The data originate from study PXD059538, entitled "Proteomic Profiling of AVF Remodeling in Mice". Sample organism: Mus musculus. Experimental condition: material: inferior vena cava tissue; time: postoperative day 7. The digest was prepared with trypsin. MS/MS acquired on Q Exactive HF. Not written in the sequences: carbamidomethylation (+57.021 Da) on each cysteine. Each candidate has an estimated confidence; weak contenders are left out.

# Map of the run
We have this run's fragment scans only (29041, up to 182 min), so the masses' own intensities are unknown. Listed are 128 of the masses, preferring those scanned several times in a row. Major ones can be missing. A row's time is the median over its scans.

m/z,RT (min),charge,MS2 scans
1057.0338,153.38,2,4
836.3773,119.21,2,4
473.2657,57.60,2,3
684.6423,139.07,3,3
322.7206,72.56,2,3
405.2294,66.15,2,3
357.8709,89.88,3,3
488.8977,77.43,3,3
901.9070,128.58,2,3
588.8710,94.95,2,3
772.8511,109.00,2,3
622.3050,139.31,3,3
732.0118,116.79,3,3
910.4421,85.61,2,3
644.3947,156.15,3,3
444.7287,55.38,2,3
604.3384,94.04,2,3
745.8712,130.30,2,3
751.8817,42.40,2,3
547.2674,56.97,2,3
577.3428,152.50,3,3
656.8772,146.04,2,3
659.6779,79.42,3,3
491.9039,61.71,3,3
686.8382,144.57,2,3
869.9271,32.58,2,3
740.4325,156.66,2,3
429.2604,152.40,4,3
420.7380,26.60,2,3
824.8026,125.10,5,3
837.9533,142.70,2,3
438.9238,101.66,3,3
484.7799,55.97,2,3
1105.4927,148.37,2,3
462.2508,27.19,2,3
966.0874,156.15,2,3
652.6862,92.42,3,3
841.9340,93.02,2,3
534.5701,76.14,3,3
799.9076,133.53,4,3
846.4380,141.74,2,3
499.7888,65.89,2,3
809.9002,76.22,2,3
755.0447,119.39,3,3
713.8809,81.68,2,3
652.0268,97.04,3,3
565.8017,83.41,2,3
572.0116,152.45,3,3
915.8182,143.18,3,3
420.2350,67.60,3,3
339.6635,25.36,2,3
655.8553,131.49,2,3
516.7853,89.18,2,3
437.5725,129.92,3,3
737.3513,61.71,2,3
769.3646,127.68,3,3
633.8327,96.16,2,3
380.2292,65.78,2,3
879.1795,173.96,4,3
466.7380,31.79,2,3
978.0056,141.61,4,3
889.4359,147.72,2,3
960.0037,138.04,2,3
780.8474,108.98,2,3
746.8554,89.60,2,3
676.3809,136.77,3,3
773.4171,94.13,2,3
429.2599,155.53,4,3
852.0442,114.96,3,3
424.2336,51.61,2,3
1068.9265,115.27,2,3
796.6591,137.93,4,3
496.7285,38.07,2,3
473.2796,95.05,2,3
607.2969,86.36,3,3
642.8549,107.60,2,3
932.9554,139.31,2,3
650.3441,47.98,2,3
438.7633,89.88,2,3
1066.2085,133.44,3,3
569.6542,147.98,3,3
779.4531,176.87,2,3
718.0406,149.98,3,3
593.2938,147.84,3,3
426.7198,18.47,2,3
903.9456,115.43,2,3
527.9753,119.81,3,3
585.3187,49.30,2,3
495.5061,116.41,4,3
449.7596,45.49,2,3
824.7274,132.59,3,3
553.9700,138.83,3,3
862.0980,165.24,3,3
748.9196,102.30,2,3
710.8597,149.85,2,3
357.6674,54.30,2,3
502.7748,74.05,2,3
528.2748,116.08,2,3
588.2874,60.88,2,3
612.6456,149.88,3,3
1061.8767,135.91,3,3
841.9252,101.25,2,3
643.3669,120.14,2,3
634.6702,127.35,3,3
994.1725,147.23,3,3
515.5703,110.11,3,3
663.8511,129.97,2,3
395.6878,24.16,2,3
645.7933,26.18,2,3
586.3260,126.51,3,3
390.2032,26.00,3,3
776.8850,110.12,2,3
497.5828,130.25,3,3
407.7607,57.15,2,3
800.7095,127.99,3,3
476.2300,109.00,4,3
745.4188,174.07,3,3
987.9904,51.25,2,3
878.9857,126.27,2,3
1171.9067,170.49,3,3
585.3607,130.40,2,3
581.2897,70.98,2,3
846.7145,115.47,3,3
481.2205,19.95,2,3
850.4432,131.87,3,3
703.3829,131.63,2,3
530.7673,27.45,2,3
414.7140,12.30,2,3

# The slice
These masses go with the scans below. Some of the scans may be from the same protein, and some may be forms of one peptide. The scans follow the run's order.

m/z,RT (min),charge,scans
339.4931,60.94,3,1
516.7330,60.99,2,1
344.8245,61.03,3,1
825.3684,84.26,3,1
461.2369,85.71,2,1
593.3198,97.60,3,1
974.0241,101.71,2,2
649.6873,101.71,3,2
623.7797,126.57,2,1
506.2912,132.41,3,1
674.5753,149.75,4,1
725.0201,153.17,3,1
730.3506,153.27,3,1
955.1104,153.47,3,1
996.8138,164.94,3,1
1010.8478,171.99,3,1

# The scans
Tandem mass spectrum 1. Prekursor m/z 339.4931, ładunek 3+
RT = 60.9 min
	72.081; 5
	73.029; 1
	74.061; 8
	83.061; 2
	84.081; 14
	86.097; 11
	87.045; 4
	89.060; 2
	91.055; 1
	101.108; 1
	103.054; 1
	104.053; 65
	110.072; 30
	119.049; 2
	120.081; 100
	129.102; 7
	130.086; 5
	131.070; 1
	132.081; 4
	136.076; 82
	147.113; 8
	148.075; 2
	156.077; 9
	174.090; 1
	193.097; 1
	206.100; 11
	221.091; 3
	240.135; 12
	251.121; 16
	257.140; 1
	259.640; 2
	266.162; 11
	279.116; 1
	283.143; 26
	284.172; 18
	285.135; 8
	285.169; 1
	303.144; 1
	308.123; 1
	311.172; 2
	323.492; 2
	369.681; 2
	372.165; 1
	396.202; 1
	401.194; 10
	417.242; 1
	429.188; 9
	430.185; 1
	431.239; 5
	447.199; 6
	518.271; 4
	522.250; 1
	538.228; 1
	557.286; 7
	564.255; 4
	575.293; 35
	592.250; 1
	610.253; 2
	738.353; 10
Explained peaks: 74.061 y1++, 84.081 imm K-NH3, 101.108 imm K, 104.053 imm M, 110.072 imm H, 120.081 imm F, 129.102 y1-H2O, 130.086 y1-NH3, 136.076 imm Y, 147.113 y1, 193.097 internal YG-CO, 221.091 internal YG, 251.121 a2, 257.140 internal FH-CO, 259.640 y4++, 266.162 y2-H2O, 279.116 b2, 284.172 y2, 285.135 internal FH, 308.123 internal YGS, 369.681 y6++, 372.165 internal SFH, 429.188 internal GSFH, 431.239 y3, 518.271 y4, 557.286 y5-H2O, 575.293 y5, 738.353 y6
Ranked matches:
1. MFYGSFHK (very high)

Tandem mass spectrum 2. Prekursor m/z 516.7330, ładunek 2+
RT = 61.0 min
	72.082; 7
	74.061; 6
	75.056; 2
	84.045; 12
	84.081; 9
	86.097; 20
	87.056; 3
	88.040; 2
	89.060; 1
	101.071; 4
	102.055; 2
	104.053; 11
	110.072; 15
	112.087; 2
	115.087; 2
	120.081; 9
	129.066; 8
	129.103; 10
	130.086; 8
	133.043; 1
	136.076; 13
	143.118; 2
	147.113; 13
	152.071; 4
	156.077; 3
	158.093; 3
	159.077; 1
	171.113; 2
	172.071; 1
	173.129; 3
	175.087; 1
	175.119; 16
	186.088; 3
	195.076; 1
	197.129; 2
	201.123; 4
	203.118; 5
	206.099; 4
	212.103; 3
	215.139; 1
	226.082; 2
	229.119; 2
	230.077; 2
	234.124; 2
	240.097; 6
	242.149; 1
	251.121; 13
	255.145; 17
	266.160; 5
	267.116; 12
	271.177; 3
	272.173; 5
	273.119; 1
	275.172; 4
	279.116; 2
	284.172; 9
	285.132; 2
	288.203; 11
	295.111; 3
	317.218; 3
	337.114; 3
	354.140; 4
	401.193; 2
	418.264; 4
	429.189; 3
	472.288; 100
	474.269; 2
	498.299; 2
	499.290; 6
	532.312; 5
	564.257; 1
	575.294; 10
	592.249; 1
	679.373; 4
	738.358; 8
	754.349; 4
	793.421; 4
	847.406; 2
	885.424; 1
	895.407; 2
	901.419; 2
Relative to scan 1, the neutral mass is about 15.99 Da heavier. The peaks in common include that scan's y1, y2, y5 and y6. Moved by the same mass: scan 1's b2 to 295.111.
Explained peaks: 84.081 imm K-NH3, 104.053 imm M, 110.072 imm H, 120.081 imm F, 129.103 y1-H2O, 130.086 y1-NH3, 136.076 imm Y, 147.113 y1, 266.160 y2-H2O, 267.116 a2, 284.172 y2, 295.111 b2, 429.189 internal GSFH, 575.294 y5, 738.358 y6, 885.424 y7
Ranked matches:
1. M[Oxidation]FYGSFHK (very high)

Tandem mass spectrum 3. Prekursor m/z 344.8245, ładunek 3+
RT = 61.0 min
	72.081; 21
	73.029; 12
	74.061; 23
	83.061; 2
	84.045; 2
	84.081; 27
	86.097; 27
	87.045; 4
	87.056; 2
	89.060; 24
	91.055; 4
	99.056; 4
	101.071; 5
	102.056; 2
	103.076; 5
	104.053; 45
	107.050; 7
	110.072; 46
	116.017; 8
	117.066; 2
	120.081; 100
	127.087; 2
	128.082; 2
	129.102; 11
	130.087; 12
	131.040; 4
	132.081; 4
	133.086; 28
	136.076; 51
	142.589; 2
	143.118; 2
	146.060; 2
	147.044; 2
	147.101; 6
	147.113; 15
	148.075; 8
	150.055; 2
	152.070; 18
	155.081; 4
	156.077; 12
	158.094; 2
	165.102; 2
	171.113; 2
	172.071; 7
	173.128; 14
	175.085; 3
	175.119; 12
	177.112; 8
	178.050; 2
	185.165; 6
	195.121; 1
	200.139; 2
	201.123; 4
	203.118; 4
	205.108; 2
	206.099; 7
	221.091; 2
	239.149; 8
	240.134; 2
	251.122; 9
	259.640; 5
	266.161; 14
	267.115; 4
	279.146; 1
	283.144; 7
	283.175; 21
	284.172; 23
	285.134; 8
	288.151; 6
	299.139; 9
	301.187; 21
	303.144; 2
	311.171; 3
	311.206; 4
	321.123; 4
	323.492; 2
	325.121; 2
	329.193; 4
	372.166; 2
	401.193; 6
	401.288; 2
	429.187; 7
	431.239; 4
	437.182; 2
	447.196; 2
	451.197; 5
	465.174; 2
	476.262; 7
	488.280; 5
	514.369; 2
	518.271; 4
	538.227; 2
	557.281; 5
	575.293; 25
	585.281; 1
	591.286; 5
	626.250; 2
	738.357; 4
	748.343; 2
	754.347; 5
The same neutral mass as scan 2, in a different charge state and at about the same time. Shared peaks include scan 2's y1, y2, y5 and y6.
Explained peaks: 74.061 y1++, 84.081 imm K-NH3, 104.053 imm M, 110.072 imm H, 120.081 imm F, 129.102 y1-H2O, 130.087 y1-NH3, 136.076 imm Y, 142.589 y2++, 147.113 y1, 221.091 internal YG, 259.640 y4++, 266.161 y2-H2O, 267.115 a2, 279.146 y5-H2O++, 284.172 y2, 285.134 internal FH, 288.151 y5++, 323.492 precursor-CH4SO+++, 372.166 internal SFH, 429.187 internal GSFH, 431.239 y3, 451.197 b4-CH4SO, 518.271 y4, 538.227 b5-CH4SO, 557.281 y5-H2O, 575.293 y5, 738.357 y6
Ranked matches:
1. M[Oxidation]FYGSFHK (very high)

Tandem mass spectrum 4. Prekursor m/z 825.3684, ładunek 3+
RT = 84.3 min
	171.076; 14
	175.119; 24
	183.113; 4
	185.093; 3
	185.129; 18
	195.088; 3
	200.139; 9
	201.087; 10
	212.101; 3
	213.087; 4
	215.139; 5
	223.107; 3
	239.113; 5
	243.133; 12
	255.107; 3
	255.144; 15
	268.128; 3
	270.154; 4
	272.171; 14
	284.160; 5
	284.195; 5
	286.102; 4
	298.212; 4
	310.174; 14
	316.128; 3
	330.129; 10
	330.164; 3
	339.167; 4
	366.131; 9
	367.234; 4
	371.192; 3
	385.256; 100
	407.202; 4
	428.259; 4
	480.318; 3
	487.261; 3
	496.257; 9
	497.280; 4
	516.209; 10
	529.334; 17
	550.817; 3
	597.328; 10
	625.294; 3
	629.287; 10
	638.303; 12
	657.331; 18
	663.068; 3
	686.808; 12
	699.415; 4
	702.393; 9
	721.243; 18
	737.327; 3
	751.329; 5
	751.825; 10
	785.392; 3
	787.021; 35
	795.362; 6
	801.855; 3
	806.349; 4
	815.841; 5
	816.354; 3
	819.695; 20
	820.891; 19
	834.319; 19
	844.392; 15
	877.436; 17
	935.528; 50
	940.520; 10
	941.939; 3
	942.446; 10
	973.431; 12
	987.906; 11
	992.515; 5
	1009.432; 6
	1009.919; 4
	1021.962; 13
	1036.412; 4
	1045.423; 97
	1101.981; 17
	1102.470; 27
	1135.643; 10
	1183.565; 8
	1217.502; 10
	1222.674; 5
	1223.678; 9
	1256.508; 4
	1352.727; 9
Explained peaks: 175.119 y1, 185.093 internal PD-CO, 213.087 internal PD, 215.139 internal EL-CO, 243.133 internal EL, 255.107 b2-NH3, 255.144 y2-NH3, 272.171 y2, 385.256 y3, 597.328 y5, 629.287 b10++, 686.808 b11++, 721.243 b5, 751.329 b12++, 787.021 y19+++, 815.841 b13++, 819.695 precursor-NH3+++, 820.891 y14++, 834.319 b6, 844.392 y7, 877.436 y15++, 941.939 y16++, 973.431 y8, 987.906 b16++, 1021.962 y17++, 1036.412 b17-H2O++, 1045.423 b17++, 1101.981 b18++, 1102.470 y9, 1217.502 y10
Ranked matches:
1. DRCCELPGLRDEESCPDLPR (very high)

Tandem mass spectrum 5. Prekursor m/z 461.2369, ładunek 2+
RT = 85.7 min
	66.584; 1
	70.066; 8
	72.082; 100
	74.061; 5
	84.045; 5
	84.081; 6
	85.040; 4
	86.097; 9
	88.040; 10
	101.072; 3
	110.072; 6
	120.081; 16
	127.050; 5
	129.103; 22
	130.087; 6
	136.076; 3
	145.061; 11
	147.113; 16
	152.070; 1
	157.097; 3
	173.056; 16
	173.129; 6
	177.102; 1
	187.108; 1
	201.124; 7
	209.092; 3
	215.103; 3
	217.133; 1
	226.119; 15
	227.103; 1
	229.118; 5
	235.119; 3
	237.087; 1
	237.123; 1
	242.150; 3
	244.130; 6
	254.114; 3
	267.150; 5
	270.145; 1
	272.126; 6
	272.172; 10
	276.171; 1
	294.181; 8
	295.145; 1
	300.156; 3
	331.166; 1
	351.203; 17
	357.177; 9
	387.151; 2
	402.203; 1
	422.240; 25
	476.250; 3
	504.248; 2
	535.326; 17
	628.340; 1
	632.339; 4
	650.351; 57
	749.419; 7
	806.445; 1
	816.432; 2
Explained peaks: 72.082 imm V, 84.081 imm K-NH3, 86.097 imm L/I, 88.040 a1, 120.081 imm F, 129.103 y1-H2O, 130.087 y1-NH3, 145.061 a2, 147.113 y1, 157.097 internal GV, 173.056 b2, 187.108 internal VD-CO, 201.124 internal DL-CO, 215.103 internal VD, 229.118 internal DL, 242.150 internal LAG, 244.130 a3, 254.114 b3-H2O, 272.126 b3, 276.171 y2-H2O, 294.181 y2, 300.156 internal DLA, 351.203 y3, 357.177 internal DLAG, 387.151 b4, 422.240 y4, 535.326 y5, 632.339 y6-H2O, 650.351 y6, 749.419 y7, 806.445 y8
Ranked matches:
1. DGVDLAGFK (very high)

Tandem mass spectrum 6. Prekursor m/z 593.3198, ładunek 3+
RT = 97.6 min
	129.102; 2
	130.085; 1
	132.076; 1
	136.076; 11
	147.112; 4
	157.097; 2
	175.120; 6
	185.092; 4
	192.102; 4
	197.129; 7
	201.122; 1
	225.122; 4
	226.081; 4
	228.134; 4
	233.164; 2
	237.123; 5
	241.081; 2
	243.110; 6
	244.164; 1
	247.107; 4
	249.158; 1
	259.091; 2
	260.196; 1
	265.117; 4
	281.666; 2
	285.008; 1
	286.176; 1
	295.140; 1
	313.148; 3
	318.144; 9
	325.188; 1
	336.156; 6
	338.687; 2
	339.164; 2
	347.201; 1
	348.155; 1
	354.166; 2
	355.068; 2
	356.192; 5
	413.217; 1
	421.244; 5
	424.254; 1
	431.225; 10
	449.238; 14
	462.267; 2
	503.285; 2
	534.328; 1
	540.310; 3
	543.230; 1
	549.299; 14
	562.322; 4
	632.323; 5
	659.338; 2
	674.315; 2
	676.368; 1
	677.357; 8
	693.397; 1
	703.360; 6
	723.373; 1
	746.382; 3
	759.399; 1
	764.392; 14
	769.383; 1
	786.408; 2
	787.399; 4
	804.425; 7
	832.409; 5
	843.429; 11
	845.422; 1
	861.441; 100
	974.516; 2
Explained peaks: 136.076 imm Y, 157.097 internal PS-CO, 175.120 y1, 185.092 internal PS, 201.122 internal SI, 228.134 internal LN, 237.123 a2, 243.110 internal NQ, 247.107 b2-H2O, 265.117 b2, 286.176 internal TAI, 295.140 internal PSQ-H2O, 313.148 internal PSQ, 318.144 b3-H2O, 336.156 b3, 356.192 internal LNQ, 421.244 a4, 431.225 y8++, 449.238 b4, 462.267 y4, 534.328 a5, 549.299 y5, 562.322 b5, 659.338 b6-NH3, 676.368 b6, 677.357 y6, 746.382 y7-H2O, 764.392 y7, 786.408 b7-H2O, 787.399 b7-NH3, 804.425 b7, 843.429 y8-H2O, 861.441 y8, 974.516 y9
Ranked matches:
1. YTAILNQIPSQSSSIR (very high)

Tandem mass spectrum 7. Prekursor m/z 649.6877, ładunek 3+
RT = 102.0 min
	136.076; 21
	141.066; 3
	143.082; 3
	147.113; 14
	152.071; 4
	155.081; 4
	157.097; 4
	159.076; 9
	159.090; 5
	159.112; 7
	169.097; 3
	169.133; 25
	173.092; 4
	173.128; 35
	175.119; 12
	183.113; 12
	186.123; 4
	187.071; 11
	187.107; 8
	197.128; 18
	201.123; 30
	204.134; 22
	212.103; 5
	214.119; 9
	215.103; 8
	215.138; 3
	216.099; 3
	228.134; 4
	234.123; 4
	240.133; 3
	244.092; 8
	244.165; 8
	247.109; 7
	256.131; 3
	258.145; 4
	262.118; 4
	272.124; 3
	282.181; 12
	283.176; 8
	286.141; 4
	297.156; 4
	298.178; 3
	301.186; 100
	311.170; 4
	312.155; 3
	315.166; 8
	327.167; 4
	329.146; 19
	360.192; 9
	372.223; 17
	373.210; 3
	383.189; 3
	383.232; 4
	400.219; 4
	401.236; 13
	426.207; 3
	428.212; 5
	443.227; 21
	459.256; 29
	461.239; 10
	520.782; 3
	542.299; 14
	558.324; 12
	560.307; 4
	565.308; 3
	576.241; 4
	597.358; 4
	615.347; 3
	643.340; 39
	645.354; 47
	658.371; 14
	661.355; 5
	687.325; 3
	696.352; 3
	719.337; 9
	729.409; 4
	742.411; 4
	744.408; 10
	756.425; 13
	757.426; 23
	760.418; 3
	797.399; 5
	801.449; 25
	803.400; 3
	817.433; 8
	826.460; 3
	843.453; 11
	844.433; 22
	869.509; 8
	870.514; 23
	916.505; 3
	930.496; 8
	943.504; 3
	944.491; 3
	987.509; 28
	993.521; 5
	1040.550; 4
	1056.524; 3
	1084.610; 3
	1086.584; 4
Explained peaks: 136.076 imm Y, 141.066 internal SA-H2O, 147.113 y1, 155.081 internal PG, 157.097 internal VG, 159.076 internal SA, 169.097 internal AP, 169.133 internal PV-CO, 173.128 a2, 183.113 b2-H2O, 186.123 y2-H2O, 187.071 internal GE, 187.107 y2-NH3, 197.128 internal PV, 201.123 b2, 204.134 y2, 240.133 internal TVG-H2O, 244.092 internal GEG, 256.131 internal SAP, 258.145 internal TVG, 282.181 b3-H2O, 283.176 y3-H2O, 286.141 internal VGE, 298.178 internal VTP, 301.186 y3, 360.192 internal PVY, 372.223 y4, 373.210 internal VSVS, 383.232 b4-H2O, 401.236 b4, 459.256 y5, 461.239 internal TPVY, 558.324 y6, 560.307 internal PVYTV, 597.358 b6, 645.354 y7, 742.411 b7-H2O, 760.418 b7, 801.449 y9, 843.453 b8-H2O, 930.496 y10, 987.509 y11, 1086.584 y12
Ranked matches:
1. VTVTPVYTVGEGVSVSAPGK (very high)

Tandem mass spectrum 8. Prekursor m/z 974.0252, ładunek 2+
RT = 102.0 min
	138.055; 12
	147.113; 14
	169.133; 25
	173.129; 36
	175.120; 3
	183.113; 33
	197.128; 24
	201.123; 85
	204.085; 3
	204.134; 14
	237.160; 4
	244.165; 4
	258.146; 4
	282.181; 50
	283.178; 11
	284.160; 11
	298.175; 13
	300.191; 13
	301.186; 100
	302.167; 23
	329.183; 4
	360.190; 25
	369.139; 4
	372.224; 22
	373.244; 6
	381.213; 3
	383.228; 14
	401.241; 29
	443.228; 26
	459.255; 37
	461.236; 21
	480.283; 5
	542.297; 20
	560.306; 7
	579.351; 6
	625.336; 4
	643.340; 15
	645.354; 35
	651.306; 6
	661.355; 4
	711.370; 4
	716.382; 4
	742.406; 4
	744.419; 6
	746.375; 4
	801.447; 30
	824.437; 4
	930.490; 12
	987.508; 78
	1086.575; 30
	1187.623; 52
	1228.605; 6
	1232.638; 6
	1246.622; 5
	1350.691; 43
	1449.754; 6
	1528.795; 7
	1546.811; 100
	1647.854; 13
The same neutral mass as scan 7, in a different charge state and at about the same time. Recurring here: scan 7's y3, y4, y5, y7, y9, y10, y11 and y12.
Explained peaks: 147.113 y1, 169.133 internal PV-CO, 173.129 a2, 183.113 b2-H2O, 197.128 internal PV, 201.123 b2, 204.134 y2, 258.146 internal TVG, 282.181 b3-H2O, 283.178 y3-H2O, 284.160 y3-NH3, 298.175 internal VTP, 300.191 b3, 301.186 y3, 360.190 internal PVY, 372.224 y4, 373.244 a4, 383.228 b4-H2O, 401.241 b4, 459.255 y5, 461.236 internal TPVY, 480.283 b5-H2O, 560.306 internal PVYTV, 579.351 b6-H2O, 645.354 y7, 716.382 y15-H2O++, 742.406 b7-H2O, 744.419 y8, 801.447 y9, 824.437 y17++, 930.490 y10, 987.508 y11, 1086.575 y12, 1187.623 y13, 1350.691 y14, 1449.754 y15, 1528.795 y16-H2O, 1546.811 y16, 1647.854 y17
Ranked matches:
1. VTVTPVYTVGEGVSVSAPGK (very high)

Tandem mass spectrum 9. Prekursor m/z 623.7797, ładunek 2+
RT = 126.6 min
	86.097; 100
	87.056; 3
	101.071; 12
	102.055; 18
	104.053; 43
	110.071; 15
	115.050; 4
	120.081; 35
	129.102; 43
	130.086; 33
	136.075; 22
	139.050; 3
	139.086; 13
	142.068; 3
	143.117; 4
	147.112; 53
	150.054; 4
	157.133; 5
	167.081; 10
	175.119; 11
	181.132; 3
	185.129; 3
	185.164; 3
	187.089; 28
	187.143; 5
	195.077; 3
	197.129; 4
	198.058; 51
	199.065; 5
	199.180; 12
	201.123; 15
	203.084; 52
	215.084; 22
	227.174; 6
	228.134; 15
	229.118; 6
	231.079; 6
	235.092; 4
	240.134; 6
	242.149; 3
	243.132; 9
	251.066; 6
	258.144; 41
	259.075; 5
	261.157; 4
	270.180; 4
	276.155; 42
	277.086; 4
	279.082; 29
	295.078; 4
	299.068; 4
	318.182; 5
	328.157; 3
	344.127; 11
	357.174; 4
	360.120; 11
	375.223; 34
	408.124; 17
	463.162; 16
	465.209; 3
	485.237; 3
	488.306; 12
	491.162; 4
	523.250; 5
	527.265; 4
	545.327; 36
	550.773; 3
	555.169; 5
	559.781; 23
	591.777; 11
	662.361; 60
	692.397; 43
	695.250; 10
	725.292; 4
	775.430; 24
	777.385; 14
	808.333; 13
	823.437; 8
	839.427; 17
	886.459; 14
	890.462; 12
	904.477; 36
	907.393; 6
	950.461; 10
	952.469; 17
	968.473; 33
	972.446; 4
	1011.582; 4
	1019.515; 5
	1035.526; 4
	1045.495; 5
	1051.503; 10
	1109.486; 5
Explained peaks: 86.097 imm L/I, 102.055 imm E, 104.053 imm M, 120.081 imm F, 129.102 y1-H2O, 130.086 y1-NH3, 147.112 y1, 201.123 internal VE-CO, 215.084 b2-CH4SO, 229.118 internal VE, 258.144 y2-H2O, 259.075 internal EM[Oxidation]-H2O, 270.180 internal GLV, 276.155 y2, 277.086 internal EM[Oxidation], 279.082 b2, 318.182 internal FGL, 344.127 b3-CH4SO, 375.223 y3, 408.124 b3, 488.306 y4, 491.162 b4-CH4SO, 545.327 y5, 591.777 precursor-CH4SO++, 692.397 y6, 695.250 b6-CH4SO, 775.430 y7-CH4SO, 808.333 b7-CH4SO, 839.427 y7, 904.477 y8-CH4SO, 950.461 y8-H2O, 968.473 y8
Ranked matches:
1. M[Oxidation]MEM[Oxidation]FGLVEK (moderate)
2. MM[Oxidation]EM[Oxidation]FGLVEK (very low)
These differ only in where the modification sits.

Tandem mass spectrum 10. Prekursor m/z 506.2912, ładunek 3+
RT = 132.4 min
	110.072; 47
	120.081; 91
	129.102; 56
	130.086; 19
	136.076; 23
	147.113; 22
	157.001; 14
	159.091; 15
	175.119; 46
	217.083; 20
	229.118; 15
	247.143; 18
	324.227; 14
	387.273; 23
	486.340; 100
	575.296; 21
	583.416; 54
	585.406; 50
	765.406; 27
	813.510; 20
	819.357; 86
Explained peaks: 175.119 y1, 229.118 internal VE, 387.273 y3, 486.340 y4, 575.296 b5, 585.406 y5, 813.510 y7, 819.357 b7
Ranked matches:
1. RSTMVEDLVVLVR (very high)

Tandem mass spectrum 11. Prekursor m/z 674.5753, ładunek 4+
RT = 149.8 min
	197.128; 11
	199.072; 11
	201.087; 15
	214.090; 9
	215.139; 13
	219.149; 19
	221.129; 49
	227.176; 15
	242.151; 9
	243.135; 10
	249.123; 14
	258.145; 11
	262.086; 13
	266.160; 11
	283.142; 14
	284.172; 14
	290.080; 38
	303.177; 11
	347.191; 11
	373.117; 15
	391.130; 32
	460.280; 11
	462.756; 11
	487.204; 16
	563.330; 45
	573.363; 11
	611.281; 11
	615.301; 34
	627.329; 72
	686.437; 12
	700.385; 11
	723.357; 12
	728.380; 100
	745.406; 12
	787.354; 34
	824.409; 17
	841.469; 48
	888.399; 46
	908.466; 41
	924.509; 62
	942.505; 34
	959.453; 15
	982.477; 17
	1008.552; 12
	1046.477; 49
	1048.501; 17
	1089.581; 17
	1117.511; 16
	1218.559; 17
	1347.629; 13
Explained peaks: 197.128 internal IT-H2O, 215.139 internal IT, 221.129 internal TF-CO, 227.176 internal LI, 243.135 internal IE, 249.123 internal TF, 262.086 internal TC, 266.160 y2-H2O, 284.172 y2, 290.080 internal CE, 373.117 internal CET-H2O, 391.130 internal CET, 462.756 b8-H2O++, 487.204 internal IEDE, 563.330 y5-CH4SO, 615.301 b5, 627.329 y5, 700.385 a6, 723.357 y6-CH4SO, 728.380 b6, 787.354 y6, 824.409 y7-CH4SO, 841.469 b7, 888.399 y7, 924.509 b8-H2O, 942.505 b8, 959.453 y8, 982.477 y9-CH4SO, 1046.477 y9, 1089.581 b9, 1117.511 y10, 1218.559 y11
Ranked matches:
1. KIEDELITFVCETASATCPM[Oxidation]VHK (very high)

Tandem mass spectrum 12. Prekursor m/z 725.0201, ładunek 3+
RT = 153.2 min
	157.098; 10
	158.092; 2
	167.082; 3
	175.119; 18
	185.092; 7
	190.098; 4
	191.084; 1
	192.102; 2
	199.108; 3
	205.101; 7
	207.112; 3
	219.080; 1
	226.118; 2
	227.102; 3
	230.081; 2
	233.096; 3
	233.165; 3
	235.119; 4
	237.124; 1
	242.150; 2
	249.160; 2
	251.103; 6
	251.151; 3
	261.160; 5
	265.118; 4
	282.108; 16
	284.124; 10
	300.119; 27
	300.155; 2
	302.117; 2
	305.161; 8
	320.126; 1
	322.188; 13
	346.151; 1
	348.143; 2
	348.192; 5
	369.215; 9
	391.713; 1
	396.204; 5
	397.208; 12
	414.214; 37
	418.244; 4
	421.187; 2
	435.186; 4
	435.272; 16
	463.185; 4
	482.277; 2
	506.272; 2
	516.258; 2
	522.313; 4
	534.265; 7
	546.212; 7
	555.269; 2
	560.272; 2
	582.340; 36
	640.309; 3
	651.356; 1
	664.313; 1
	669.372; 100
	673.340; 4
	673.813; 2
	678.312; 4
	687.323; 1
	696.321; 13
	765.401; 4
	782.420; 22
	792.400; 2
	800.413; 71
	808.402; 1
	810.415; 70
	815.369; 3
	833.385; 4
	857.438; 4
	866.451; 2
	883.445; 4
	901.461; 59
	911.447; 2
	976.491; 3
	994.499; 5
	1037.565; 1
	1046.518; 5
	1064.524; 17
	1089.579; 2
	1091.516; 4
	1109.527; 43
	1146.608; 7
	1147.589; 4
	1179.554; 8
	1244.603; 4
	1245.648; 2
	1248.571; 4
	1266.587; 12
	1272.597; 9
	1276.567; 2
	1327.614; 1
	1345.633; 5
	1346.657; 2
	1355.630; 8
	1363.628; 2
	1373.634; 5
Explained peaks: 157.098 internal PS-CO, 158.092 y1-NH3, 167.082 internal PS-H2O, 175.119 y1, 185.092 internal PS, 191.084 internal MS-CO, 199.108 internal PE-CO, 205.101 internal TM-CO, 219.080 internal MS, 227.102 internal PE, 233.096 internal TM, 233.165 internal FL-CO, 235.119 internal HP, 237.124 internal YT-CO, 249.160 a2, 251.151 internal LH, 261.160 internal FL, 265.118 internal YT, 282.108 internal PSD-H2O, 284.124 internal PEG, 300.119 internal PSD, 300.155 internal EGL, 302.117 internal TMS-H2O, 305.161 y2-NH3, 320.126 internal TMS, 322.188 y2, 348.192 internal SFL, 396.204 b3-H2O, 397.208 internal PEGL, 414.214 b3, 418.244 y3-NH3, 435.272 y3, 463.185 internal PSDY, 555.269 b10++, 582.340 y4, 640.309 b5, 651.356 y5-H2O, 669.372 y5, 673.813 y11-NH3++, 678.312 b12-H2O++, 687.323 b12++, 782.420 a7, 792.400 b7-H2O, 800.413 y6, 810.415 b7, 883.445 y7-H2O, 901.461 y7, 976.491 b9-H2O, 994.499 b9, 1046.518 y8-H2O, 1064.524 y8, 1091.516 b10-H2O, 1109.527 b10, 1179.554 y9, 1244.603 a11, 1248.571 y10-H2O, 1266.587 y10, 1272.597 b11, 1345.633 y11-H2O, 1355.630 b12-H2O, 1363.628 y11, 1373.634 b12
Ranked matches:
1. YLHPEGLPSDYTMSFLFR (very high)

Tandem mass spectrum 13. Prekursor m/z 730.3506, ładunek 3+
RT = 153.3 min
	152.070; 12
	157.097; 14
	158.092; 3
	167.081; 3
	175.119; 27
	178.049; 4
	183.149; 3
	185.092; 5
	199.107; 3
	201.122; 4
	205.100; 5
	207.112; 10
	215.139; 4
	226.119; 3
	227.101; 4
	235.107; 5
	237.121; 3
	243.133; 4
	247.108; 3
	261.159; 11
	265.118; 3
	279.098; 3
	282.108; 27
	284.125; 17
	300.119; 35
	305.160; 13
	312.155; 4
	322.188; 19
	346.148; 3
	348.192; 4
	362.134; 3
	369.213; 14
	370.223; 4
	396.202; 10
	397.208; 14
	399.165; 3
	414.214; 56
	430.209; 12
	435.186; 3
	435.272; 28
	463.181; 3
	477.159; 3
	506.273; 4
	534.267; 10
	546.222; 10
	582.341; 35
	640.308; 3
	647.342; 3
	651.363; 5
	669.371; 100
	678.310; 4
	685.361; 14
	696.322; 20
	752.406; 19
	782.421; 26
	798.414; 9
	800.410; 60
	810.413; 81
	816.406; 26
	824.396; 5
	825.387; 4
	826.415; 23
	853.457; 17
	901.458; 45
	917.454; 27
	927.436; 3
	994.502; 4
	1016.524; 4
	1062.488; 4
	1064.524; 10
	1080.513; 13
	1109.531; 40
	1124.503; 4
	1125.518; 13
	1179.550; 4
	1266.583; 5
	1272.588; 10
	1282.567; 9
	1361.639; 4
Against scan 12, the neutral mass is about 15.99 Da heavier. Shared peaks include scan 12's b9, b10, b11, y1, y2, y3, y4 and y5. Shifted by that mass: that scan's y6 to 816.406, y7 to 917.454, y8 to 1080.513, y10 to 1282.567.
Explained peaks: 157.097 internal PS-CO, 158.092 y1-NH3, 167.081 internal PS-H2O, 175.119 y1, 185.092 internal PS, 199.107 internal PE-CO, 207.112 internal SF-CO, 227.101 internal PE, 235.107 internal SF, 237.121 internal YT-CO, 247.108 internal YT-H2O, 261.159 internal FL, 265.118 internal YT, 279.098 internal DY, 282.108 internal PSD-H2O, 284.125 internal PEG, 300.119 internal PSD, 305.160 y2-NH3, 322.188 y2, 348.192 internal SFL, 396.202 b3-H2O, 397.208 internal PEGL, 414.214 b3, 435.272 y3, 463.181 internal PSDY, 582.341 y4, 640.308 b5, 651.363 y5-H2O, 669.371 y5, 678.310 b12-H2O++, 752.406 y6-CH4SO, 782.421 a7, 810.413 b7, 816.406 y6, 853.457 y7-CH4SO, 917.454 y7, 994.502 b9, 1016.524 y8-CH4SO, 1080.513 y8, 1109.531 b10, 1272.588 b11, 1282.567 y10
Ranked matches:
1. YLHPEGLPSDYTM[Oxidation]SFLFR (very high)

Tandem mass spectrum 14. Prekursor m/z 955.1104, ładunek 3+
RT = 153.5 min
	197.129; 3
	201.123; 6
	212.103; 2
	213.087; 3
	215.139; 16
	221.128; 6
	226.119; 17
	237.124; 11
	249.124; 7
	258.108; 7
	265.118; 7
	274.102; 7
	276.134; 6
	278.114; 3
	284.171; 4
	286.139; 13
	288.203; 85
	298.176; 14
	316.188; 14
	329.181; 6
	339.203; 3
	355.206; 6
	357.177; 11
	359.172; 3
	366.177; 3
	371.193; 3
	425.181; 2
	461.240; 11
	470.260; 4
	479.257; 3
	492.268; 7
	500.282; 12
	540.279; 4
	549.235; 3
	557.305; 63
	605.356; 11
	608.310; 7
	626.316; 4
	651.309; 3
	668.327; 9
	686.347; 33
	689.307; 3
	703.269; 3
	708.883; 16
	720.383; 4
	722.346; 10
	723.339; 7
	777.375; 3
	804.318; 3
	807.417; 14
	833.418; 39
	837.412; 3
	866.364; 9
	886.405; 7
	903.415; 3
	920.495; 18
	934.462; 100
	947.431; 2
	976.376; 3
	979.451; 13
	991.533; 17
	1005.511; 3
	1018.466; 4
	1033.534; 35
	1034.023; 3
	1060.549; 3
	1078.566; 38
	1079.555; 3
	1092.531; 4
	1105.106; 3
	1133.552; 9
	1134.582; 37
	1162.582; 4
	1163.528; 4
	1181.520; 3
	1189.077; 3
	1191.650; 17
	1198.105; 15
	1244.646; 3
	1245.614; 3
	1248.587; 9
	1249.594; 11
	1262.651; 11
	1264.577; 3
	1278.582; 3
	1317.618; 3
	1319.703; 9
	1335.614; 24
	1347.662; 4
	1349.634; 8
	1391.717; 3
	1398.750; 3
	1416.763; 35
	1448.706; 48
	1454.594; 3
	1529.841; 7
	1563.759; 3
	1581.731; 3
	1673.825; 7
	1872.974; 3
Explained peaks: 197.129 b2-H2O, 201.123 internal TV, 213.087 internal PD, 215.139 b2, 221.128 internal TF-CO, 237.124 internal TY-CO, 249.124 internal TF, 265.118 internal TY, 274.102 internal TGD, 276.134 internal FQ, 278.114 internal NY, 288.203 y2, 298.176 b3-H2O, 316.188 b3, 329.181 internal QTV, 425.181 internal YFN, 461.240 b4-H2O, 479.257 b4, 500.282 y4, 540.279 y5-NH3, 557.305 y5, 608.310 b5-H2O, 626.316 b5, 668.327 y6-H2O, 686.347 y6, 722.346 b6-H2O, 723.339 b6-NH3, 833.418 y7, 886.405 b7-NH3, 903.415 b7, 934.462 y8, 1018.466 b8, 1033.534 y9, 1134.582 y10, 1181.520 b9, 1244.646 y11-H2O, 1245.614 y11-NH3, 1262.651 y11, 1391.717 y12-H2O, 1454.594 b12, 1563.759 y14-H2O, 1581.731 y14
Ranked matches:
1. TLTYFNYDYTGDFQTVTFEGPDIR (very high)

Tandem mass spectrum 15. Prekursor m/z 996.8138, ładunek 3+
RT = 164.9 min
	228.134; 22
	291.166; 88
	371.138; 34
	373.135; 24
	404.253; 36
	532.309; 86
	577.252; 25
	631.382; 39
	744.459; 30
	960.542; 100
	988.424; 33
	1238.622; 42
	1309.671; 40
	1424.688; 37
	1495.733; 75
Explained peaks: 228.134 internal NI, 291.166 y3, 371.138 b3-H2O, 373.135 internal ADAD, 404.253 y4, 532.309 y5, 631.382 y6, 744.459 y7, 960.542 y9, 988.424 b9-H2O, 1238.622 y11, 1309.671 y12, 1424.688 y13, 1495.733 y14
Ranked matches:
1. EMQADGFNIFAIGVADADYSELVQIGSK (high)

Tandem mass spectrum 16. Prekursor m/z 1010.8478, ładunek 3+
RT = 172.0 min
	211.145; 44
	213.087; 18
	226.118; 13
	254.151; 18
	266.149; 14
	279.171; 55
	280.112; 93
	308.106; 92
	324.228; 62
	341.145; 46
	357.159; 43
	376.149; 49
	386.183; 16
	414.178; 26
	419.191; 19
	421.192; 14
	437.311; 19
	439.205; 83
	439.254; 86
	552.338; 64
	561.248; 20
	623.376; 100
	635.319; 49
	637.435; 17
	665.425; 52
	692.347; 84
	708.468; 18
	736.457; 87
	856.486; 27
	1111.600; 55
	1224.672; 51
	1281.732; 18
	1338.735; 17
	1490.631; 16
Explained peaks: 211.145 b2, 213.087 internal PD, 254.151 internal GPV, 279.171 y2, 280.112 internal CF-CO, 308.106 internal CF, 324.228 b3, 341.145 internal PDQ, 357.159 internal PVC, 376.149 internal PYD, 414.178 internal GPVC, 419.191 internal FGVD, 421.192 y3-H2O, 437.311 b4, 439.205 y3, 439.254 internal PIID, 552.338 b5, 623.376 internal PIIDIA, 635.319 y5, 665.425 b6, 692.347 y6, 708.468 a7, 736.457 b7, 1111.600 b10, 1224.672 b11, 1281.732 b12, 1338.735 b13
Ranked matches:
1. LPIIDIAPYDIGGPDQEFGVDIGPVCFL (very high)

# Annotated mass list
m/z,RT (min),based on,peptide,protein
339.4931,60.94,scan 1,MFYGSFHK,Col14a1
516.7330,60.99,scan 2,M[Oxidation]FYGSFHK,Col14a1
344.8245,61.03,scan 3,M[Oxidation]FYGSFHK,Col14a1
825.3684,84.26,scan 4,DRCCELPGLRDEESCPDLPR,Col14a1
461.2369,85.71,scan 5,DGVDLAGFK,Col14a1
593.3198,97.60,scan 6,YTAILNQIPSQSSSIR,Col14a1
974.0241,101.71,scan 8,VTVTPVYTVGEGVSVSAPGK,Col14a1
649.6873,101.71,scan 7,VTVTPVYTVGEGVSVSAPGK,Col14a1
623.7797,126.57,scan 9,M[Oxidation]MEM[Oxidation]FGLVEK (site uncertain),Col14a1
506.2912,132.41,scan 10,RSTMVEDLVVLVR,C8b
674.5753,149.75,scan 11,KIEDELITFVCETASATCPM[Oxidation]VHK,Col14a1
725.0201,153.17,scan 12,YLHPEGLPSDYTMSFLFR,Col14a1
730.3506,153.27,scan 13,YLHPEGLPSDYTM[Oxidation]SFLFR,Col14a1
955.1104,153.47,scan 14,TLTYFNYDYTGDFQTVTFEGPDIR,Col14a1
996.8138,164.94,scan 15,EMQADGFNIFAIGVADADYSELVQIGSK,Col14a1
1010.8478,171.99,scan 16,LPIIDIAPYDIGGPDQEFGVDIGPVCFL,Col3a1

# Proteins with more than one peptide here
- Scans 1, 2, 3, 4, 5, 6, 7, 8, 9, 11, 12, 13, 14 and 15: 10 peptides of Collagen alpha-1(XIV) chain (Col14a1, Q80X19). These scans cover residues 807-826, 1157-1184, 1201-1242, 1277-1294, 1328-1351, 1353-1360, 1431-1450 and 1636-1651 of its 1797 residues.